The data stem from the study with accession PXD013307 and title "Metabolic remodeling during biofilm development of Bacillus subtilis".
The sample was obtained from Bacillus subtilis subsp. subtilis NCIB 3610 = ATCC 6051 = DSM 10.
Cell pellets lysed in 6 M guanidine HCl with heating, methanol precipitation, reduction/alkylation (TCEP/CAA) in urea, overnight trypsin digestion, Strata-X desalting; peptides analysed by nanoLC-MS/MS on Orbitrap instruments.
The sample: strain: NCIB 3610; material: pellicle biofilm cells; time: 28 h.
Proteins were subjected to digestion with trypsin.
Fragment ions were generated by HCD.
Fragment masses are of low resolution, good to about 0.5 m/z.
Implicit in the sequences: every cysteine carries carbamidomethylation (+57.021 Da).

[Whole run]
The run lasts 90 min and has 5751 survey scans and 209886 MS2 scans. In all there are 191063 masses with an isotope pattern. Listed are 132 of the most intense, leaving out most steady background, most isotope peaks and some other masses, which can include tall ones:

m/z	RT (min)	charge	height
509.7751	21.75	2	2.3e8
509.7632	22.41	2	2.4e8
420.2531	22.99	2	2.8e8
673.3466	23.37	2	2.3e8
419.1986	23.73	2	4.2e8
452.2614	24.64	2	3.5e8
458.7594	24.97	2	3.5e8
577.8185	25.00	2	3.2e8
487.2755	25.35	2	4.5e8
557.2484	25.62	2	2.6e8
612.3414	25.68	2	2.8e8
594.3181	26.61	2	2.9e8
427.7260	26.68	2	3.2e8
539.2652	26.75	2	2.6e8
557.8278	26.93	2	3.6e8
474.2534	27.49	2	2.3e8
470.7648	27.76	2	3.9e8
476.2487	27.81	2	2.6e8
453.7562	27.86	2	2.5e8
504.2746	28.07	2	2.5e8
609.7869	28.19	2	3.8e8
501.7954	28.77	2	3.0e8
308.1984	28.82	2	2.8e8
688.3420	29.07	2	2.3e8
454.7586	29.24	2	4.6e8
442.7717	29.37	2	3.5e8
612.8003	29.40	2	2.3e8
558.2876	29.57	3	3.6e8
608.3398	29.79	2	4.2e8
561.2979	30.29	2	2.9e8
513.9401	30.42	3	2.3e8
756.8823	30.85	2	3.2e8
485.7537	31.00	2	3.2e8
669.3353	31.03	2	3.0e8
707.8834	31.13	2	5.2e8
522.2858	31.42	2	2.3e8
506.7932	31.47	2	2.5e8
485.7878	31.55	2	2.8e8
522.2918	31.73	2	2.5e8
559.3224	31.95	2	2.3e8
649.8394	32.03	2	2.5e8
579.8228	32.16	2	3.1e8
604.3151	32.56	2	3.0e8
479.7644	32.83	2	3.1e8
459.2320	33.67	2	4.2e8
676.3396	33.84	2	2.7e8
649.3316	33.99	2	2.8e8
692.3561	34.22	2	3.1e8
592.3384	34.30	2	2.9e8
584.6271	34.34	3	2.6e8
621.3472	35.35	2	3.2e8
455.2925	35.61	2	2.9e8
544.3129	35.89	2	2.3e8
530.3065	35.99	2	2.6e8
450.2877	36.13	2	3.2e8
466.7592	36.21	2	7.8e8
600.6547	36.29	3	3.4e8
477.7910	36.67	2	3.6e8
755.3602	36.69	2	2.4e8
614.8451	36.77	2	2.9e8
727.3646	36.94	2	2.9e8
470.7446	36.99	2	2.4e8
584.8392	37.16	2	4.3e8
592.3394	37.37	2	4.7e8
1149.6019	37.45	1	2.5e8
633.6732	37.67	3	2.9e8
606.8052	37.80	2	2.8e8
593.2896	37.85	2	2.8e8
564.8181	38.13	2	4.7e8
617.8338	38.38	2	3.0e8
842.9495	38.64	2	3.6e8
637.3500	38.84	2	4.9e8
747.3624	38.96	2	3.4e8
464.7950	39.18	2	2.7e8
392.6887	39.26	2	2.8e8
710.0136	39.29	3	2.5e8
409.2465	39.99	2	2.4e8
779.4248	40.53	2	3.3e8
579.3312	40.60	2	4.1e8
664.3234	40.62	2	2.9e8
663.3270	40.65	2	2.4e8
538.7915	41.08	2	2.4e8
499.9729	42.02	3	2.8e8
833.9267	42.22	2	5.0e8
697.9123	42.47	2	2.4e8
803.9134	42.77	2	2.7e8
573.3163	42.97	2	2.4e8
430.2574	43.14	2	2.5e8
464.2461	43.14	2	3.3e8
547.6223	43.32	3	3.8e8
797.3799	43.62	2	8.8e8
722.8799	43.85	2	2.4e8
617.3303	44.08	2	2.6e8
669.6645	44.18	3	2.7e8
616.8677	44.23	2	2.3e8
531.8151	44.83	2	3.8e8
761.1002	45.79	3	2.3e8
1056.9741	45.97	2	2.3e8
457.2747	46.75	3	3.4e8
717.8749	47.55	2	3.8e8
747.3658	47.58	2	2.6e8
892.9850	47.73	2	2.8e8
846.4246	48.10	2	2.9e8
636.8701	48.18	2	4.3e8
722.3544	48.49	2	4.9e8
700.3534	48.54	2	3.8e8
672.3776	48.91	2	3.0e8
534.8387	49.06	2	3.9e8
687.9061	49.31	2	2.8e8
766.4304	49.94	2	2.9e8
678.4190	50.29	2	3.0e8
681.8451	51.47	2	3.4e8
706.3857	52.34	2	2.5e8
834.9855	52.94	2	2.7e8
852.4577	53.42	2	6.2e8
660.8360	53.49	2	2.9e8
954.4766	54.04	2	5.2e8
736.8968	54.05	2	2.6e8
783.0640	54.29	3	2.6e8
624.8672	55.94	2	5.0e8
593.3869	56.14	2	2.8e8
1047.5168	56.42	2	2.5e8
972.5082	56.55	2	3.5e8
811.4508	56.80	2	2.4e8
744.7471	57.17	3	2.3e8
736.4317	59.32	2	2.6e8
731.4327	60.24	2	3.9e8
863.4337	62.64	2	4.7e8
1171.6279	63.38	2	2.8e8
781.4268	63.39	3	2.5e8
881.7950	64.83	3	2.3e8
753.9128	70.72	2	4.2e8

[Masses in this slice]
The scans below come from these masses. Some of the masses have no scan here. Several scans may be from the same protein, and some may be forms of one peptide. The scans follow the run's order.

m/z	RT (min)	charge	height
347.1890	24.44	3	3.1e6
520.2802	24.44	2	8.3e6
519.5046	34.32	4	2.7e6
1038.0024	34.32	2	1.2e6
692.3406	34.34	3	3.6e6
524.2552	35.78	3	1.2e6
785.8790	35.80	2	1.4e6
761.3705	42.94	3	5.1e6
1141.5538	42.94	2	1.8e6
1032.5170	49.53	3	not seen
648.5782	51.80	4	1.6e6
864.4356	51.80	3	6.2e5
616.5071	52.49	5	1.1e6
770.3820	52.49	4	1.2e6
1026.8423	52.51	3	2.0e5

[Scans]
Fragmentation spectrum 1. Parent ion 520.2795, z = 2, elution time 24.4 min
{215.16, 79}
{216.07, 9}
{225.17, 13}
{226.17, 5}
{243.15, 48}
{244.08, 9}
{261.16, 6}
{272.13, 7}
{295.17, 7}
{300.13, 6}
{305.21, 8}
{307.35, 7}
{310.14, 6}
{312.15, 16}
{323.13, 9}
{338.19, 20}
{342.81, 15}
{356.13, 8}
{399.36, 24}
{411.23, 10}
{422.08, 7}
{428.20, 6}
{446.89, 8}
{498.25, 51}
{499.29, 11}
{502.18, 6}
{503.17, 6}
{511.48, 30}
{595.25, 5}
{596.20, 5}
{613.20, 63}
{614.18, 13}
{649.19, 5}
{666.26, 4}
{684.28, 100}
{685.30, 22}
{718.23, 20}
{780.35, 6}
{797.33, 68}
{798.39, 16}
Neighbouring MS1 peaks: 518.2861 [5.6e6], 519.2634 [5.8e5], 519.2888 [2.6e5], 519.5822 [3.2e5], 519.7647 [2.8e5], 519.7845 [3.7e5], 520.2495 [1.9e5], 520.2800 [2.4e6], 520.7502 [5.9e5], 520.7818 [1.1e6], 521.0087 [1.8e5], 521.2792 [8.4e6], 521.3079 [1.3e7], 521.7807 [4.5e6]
Interpreted peaks:
a2: 215.16
b2-H2O: 225.17
b2: 243.15
y2-NH3: 295.17
y5²⁺: 307.35
y2: 312.15
b3-H2O: 338.19
y6²⁺: 342.81
b3: 356.13
y7²⁺: 399.36
y3: 411.23
y8-H2O²⁺: 446.89
y4: 498.25
y4 13C: 499.29
parent-H2O²⁺: 511.48
y5-H2O: 595.25
y5: 613.20
y5 13C: 614.18
y6-H2O: 666.26
y6: 684.28
y6 13C: 685.30
y7-NH3: 780.35
y7: 797.33
y7 13C: 798.39
Shortlist: {"ELLADSVHR": "high"}

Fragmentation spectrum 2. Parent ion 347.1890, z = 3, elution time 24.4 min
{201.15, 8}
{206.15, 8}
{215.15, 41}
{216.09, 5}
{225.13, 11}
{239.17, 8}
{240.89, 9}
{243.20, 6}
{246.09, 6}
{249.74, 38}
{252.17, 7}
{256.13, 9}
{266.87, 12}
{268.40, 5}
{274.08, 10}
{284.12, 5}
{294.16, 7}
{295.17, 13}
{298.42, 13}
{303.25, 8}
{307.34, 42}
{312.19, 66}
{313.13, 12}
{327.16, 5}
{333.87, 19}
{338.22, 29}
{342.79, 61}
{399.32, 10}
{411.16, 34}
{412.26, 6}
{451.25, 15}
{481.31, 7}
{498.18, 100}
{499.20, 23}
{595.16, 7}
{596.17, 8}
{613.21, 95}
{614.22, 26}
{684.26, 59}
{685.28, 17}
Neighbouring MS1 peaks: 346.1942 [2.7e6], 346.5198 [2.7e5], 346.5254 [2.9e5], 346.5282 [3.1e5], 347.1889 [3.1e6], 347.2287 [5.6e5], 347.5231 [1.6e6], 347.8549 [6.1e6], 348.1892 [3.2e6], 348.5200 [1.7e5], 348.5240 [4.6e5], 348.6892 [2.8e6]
Same neutral mass as scan 1, at another charge and at about the same time. The peaks in common include scan 1's y2, y3, y4, y5, y5²⁺, y6, y6²⁺ and y7²⁺.
Interpreted peaks:
y3²⁺: 206.15
a2: 215.15
b2-H2O: 225.13
b2: 243.20
y4²⁺: 249.74
y2-H2O: 294.16
y2-NH3: 295.17
y5²⁺: 307.34
y2: 312.19
b3-H2O: 338.22
y6²⁺: 342.79
y7²⁺: 399.32
y3: 411.16
y3 13C: 412.26
y4: 498.18
y4 13C: 499.20
y5-NH3: 596.17
y5: 613.21
y5 13C: 614.22
y6: 684.26
y6 13C: 685.28
Shortlist: {"ELLADSVHR": "high"}

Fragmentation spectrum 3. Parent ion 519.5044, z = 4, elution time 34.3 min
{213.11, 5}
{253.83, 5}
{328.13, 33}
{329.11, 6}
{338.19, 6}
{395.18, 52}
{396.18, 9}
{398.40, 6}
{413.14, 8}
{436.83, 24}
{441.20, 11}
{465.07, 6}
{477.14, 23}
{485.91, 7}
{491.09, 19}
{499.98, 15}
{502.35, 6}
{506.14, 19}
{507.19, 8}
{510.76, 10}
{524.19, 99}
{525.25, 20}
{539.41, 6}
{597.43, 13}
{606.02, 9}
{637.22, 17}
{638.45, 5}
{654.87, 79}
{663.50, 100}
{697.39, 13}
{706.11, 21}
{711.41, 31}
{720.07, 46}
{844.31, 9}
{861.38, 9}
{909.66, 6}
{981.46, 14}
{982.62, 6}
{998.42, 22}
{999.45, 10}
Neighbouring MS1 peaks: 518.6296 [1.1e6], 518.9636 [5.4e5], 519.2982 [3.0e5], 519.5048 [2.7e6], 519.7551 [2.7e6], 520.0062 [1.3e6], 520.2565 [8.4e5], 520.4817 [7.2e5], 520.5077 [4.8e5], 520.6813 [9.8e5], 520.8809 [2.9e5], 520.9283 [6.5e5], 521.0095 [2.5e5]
Interpreted peaks:
y2: 338.19
y3: 395.18
y3 13C: 396.18
b8²⁺: 499.98
y4-H2O: 506.14
y4: 524.19
y4 13C: 525.25
b10²⁺: 606.02
y5: 637.22
b11²⁺: 663.50
b12²⁺: 720.07
b7-NH3: 844.31
b7: 861.38
b8: 998.42
b8 13C: 999.45
Shortlist: {"QGYRENLHPDDLIEGYR": "high"}

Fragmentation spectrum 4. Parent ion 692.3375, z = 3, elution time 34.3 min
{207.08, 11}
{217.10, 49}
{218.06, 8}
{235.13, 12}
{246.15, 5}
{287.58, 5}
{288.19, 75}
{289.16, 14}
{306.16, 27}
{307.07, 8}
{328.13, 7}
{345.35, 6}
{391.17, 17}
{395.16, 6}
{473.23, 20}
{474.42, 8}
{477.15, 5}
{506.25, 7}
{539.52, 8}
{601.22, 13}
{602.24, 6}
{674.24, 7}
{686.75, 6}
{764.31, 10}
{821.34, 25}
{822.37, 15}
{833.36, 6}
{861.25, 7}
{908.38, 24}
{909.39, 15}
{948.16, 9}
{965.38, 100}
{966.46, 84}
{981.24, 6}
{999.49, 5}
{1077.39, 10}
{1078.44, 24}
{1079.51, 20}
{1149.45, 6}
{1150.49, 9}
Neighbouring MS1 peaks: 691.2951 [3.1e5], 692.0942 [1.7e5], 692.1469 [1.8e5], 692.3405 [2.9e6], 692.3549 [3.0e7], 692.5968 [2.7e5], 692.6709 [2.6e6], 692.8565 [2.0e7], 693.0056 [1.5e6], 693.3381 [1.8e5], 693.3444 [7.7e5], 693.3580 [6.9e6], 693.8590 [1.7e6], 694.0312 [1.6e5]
Interpreted peaks:
y3: 395.16
y4-H2O: 506.25
a7: 833.36
y16-H2O²⁺ or y16-NH3²⁺: 965.38
y9: 1077.39
Shortlist: {"QGYRENLHPDDLIEGYR": "low"}

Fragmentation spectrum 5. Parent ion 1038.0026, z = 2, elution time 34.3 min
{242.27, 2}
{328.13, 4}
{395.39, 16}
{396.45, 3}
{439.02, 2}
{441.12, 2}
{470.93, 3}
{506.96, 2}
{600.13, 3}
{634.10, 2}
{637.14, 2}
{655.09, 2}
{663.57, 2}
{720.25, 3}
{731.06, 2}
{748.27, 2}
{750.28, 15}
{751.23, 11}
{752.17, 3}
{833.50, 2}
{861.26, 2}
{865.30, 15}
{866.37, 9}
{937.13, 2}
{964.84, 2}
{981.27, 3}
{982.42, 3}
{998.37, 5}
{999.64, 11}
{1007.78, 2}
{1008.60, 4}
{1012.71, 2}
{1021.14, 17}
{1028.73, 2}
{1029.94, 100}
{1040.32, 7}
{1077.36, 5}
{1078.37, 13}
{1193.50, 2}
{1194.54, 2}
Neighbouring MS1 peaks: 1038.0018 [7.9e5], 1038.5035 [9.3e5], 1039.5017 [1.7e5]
Interpreted peaks:
b5: 634.10
a6: 720.25
y6: 750.28
b7: 861.26
y7: 865.30
y7 13C: 866.37
b8-NH3: 981.27
b8: 998.37
parent-NH3²⁺: 1029.94
b9-NH3: 1078.37
Shortlist: {"QGYRENLHPDDLIEGYR": "high"}

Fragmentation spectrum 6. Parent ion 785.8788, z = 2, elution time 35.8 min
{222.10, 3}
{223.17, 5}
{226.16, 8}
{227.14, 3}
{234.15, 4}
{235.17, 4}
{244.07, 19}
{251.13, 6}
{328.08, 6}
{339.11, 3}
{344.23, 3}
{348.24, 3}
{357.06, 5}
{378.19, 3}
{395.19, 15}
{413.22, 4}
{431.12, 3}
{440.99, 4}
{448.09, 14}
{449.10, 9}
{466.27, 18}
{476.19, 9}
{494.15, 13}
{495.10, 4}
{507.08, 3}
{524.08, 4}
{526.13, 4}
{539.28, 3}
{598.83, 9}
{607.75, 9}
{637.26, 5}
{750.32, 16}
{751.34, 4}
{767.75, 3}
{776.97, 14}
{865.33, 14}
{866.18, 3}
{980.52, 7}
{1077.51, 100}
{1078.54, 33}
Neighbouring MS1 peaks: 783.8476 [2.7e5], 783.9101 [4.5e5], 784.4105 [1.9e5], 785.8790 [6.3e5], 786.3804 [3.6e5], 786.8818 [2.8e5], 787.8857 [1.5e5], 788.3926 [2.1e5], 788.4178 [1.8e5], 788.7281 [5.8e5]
Against scan 3, this peptide measures about 504.25 Da lighter. The peaks in common include scan 3's y3 and y5. Shifted by that mass: that scan's b7 to 357.06 (b3 here), b8 to 494.15 (b4 here).
Interpreted peaks:
b2-H2O: 226.16
b2: 244.07
b3-H2O: 339.11
b3: 357.06
y3-NH3: 378.19
y3: 395.19
a4: 466.27
b4-H2O: 476.19
b4: 494.15
b4 13C: 495.10
y4-NH3: 507.08
y9²⁺: 539.28
y10-H2O²⁺: 598.83
y10²⁺: 607.75
y5: 637.26
y6: 750.32
y6 13C: 751.34
parent-H2O²⁺: 776.97
y7: 865.33
y7 13C: 866.18
y8: 980.52
y9: 1077.51
y9 13C: 1078.54
Shortlist: {"ENLHPDDLIEGYR": "high"}

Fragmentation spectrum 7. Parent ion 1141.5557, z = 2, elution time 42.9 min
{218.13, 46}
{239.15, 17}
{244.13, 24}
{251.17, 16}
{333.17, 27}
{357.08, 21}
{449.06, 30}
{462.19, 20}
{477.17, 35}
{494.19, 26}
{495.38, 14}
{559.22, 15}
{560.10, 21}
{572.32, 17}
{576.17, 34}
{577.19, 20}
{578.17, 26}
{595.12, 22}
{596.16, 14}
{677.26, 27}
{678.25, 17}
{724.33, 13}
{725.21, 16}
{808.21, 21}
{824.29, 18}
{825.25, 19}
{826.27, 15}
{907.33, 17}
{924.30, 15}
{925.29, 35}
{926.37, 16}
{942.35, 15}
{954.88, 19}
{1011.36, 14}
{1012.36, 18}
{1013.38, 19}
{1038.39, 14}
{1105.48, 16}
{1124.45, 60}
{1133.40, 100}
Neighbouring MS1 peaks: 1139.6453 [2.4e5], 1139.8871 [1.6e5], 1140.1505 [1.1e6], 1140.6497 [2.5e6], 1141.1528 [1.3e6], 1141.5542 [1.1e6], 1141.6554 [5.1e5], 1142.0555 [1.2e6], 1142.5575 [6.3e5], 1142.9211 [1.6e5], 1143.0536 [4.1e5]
Interpreted peaks:
y2: 218.13
b2: 244.13
y3: 333.17
b3: 357.08
y4: 462.19
b4-NH3: 477.17
b4: 494.19
y5-NH3: 559.22
y5: 576.17
b5-NH3: 578.17
b5: 595.12
y6: 677.26
b6-H2O: 724.33
b6-NH3: 725.21
y7: 824.29
b7-H2O: 825.25
y8-H2O: 907.33
b8-H2O: 924.30
y8: 925.29
y8 13C: 926.37
b8: 942.35
y9: 1012.36
b9-NH3: 1038.39
b10-H2O: 1124.45
parent-NH3²⁺: 1133.40
Shortlist: {"QDLHTFTVLSQSTFTNEDAK": "high"}

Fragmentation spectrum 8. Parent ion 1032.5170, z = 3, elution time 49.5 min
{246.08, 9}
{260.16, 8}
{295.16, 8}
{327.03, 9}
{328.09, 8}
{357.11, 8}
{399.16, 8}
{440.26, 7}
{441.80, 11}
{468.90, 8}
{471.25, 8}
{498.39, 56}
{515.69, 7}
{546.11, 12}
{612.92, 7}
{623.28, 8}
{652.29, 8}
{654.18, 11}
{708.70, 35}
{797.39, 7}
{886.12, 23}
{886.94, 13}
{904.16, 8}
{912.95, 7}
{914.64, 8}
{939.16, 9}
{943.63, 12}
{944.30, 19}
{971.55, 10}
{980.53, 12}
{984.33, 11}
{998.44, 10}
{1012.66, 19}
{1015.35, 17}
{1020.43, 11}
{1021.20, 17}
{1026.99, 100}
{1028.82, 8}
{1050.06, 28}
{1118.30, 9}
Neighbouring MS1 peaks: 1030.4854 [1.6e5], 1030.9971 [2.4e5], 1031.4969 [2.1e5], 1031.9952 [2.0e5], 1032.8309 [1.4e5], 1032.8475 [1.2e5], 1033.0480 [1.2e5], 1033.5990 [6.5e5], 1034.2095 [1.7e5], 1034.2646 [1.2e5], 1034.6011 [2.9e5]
Relative to scan 1, the neutral mass is about 2055.98 Da heavier. The peaks in common include that scan's y4, y7 and y7²⁺.
Interpreted peaks:
y2-NH3: 295.16
y7²⁺: 399.16
y4: 498.39
y13³⁺: 515.69
y12²⁺: 708.70
y7: 797.39
y15²⁺: 886.12
y16²⁺: 943.63
b8-H2O: 980.53
b8: 998.44
b17-NH3²⁺ or b17-H2O²⁺: 1020.43
b17²⁺: 1028.82
y19²⁺: 1118.30
Shortlist: {"QGYRENLHPDDLIEGYRELLADSVHR": "fairly high"}

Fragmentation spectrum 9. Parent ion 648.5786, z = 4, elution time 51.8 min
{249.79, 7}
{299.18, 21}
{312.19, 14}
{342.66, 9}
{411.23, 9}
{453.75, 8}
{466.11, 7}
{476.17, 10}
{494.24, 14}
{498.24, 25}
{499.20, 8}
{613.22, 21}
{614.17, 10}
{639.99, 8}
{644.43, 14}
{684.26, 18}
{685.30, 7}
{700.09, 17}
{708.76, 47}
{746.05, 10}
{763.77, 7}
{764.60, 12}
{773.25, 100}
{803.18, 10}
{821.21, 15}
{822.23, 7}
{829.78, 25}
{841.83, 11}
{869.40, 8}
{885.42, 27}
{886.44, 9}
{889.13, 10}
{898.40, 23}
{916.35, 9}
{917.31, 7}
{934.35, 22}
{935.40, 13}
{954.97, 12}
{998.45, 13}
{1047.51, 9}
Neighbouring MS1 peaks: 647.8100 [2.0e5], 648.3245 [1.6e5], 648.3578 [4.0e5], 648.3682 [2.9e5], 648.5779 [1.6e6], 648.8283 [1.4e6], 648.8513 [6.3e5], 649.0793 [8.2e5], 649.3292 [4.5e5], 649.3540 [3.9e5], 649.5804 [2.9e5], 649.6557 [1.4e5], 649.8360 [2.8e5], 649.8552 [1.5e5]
Relative to scan 8, the neutral mass is about 504.24 Da lighter. Shared peaks include that scan's y4 and y12²⁺. Shifted by that mass: scan 8's b8 to 494.24 (b4 here).
Interpreted peaks:
y4²⁺: 249.79
y2: 312.19
y6²⁺: 342.66
y3: 411.23
y11³⁺: 453.75
a4: 466.11
b4-H2O: 476.17
b4: 494.24
y4: 498.24
y4 13C: 499.20
y5: 613.22
y5 13C: 614.17
y6: 684.26
y6 13C: 685.30
y18³⁺ or y12-NH3²⁺: 700.09
y12²⁺: 708.76
y13-H2O²⁺: 763.77
y13²⁺: 773.25
b7-H2O: 803.18
b7: 821.21
b7 13C: 822.23
y14²⁺: 829.78
b14²⁺: 841.83
b15²⁺: 898.40
b8-H2O: 916.35
b8: 934.35
b8 13C: 935.40
b16²⁺: 954.97
b9 or b18²⁺: 1047.51
Shortlist: {"ENLHPDDLIEGYRELLADSVHR": "high"}

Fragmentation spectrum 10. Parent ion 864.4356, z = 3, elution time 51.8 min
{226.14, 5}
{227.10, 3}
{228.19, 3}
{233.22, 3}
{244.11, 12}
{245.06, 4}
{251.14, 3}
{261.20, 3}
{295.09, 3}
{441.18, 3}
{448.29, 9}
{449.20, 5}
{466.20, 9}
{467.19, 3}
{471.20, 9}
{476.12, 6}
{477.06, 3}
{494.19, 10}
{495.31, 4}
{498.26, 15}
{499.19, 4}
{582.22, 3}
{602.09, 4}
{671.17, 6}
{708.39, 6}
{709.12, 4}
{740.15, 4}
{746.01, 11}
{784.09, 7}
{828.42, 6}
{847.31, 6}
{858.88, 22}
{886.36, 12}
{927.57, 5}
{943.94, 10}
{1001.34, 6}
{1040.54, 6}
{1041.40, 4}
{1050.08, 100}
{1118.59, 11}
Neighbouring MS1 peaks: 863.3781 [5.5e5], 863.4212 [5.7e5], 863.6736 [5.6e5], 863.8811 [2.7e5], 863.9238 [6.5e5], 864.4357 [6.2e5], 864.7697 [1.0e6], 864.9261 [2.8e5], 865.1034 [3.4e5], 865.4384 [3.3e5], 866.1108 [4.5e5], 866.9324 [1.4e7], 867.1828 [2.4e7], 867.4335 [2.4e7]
The same neutral mass as scan 9, at another charge and at about the same time. Recurring here: that scan's b4, y4 and y12²⁺.
Interpreted peaks:
b2-H2O: 226.14
b2: 244.11
y2-NH3: 295.09
a4: 466.20
b4-H2O: 476.12
b4: 494.19
b4 13C: 495.31
y4: 498.26
y4 13C: 499.19
y12²⁺: 708.39
y19³⁺: 746.01
y15²⁺: 886.36
y16²⁺: 943.94
y17²⁺: 1001.34
y18-H2O²⁺: 1040.54
Shortlist: {"ENLHPDDLIEGYRELLADSVHR": "fairly high"}

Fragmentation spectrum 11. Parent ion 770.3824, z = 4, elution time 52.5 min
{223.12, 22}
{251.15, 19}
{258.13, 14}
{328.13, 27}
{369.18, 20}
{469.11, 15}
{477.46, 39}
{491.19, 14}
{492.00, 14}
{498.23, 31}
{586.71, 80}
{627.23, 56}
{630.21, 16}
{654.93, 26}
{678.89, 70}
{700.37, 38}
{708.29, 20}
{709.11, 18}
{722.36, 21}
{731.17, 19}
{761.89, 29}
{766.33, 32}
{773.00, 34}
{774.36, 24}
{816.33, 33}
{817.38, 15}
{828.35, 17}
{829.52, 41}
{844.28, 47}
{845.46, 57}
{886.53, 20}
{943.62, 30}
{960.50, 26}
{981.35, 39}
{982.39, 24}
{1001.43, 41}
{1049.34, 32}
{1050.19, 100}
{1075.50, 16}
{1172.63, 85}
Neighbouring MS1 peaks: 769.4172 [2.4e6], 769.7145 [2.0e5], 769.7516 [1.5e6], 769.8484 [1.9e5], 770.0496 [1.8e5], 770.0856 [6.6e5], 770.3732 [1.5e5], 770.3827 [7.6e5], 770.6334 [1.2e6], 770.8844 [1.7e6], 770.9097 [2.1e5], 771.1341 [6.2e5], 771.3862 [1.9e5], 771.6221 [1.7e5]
Compared with scan 8, the neutral mass is about 17.03 Da lighter. The peaks in common include scan 8's y4, y12²⁺ and y16²⁺. Shifted by that mass: scan 8's b8 to 981.35.
Interpreted peaks:
b8²⁺: 491.19
y4: 498.23
b11²⁺: 654.93
y18³⁺: 700.37
y12²⁺: 708.29
b6: 731.17
y13²⁺: 773.00
y14²⁺: 829.52
b7: 844.28
y16²⁺: 943.62
b8: 981.35
b8 13C: 982.39
y17²⁺: 1001.43
y18²⁺: 1049.34
Shortlist: {"[Gln->pyro-Glu]-QGYRENLHPDDLIEGYRELLADSVHR": "fairly high"}

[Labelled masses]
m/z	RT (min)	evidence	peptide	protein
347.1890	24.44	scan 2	ELLADSVHR	asnH
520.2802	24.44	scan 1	ELLADSVHR	asnH
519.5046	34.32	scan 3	QGYRENLHPDDLIEGYR	asnH
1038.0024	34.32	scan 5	QGYRENLHPDDLIEGYR	asnH
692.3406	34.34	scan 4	QGYRENLHPDDLIEGYR (uncertain)	asnH, if the peptide is right
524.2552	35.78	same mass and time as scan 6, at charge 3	ENLHPDDLIEGYR	asnH
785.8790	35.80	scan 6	ENLHPDDLIEGYR	asnH
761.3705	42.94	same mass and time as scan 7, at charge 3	QDLHTFTVLSQSTFTNEDAK	asnH
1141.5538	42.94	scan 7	QDLHTFTVLSQSTFTNEDAK	asnH
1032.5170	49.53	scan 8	QGYRENLHPDDLIEGYRELLADSVHR	asnH
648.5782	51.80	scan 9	ENLHPDDLIEGYRELLADSVHR	asnH
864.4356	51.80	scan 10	ENLHPDDLIEGYRELLADSVHR	asnH
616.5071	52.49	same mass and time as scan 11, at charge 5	[Gln->pyro-Glu]-QGYRENLHPDDLIEGYRELLADSVHR	asnH
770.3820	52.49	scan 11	[Gln->pyro-Glu]-QGYRENLHPDDLIEGYRELLADSVHR	asnH
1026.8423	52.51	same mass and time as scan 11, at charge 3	[Gln->pyro-Glu]-QGYRENLHPDDLIEGYRELLADSVHR	asnH

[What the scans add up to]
- Scans 1, 2, 3, 5, 6, 7, 8, 9, 10 and 11: 6 peptides of Asparagine synthetase [glutamine-hydrolyzing] 2 (asnH, P42113). These scans cover residues 237-262 and 291-310 of its 747 residues. Scan 4 may belong here too.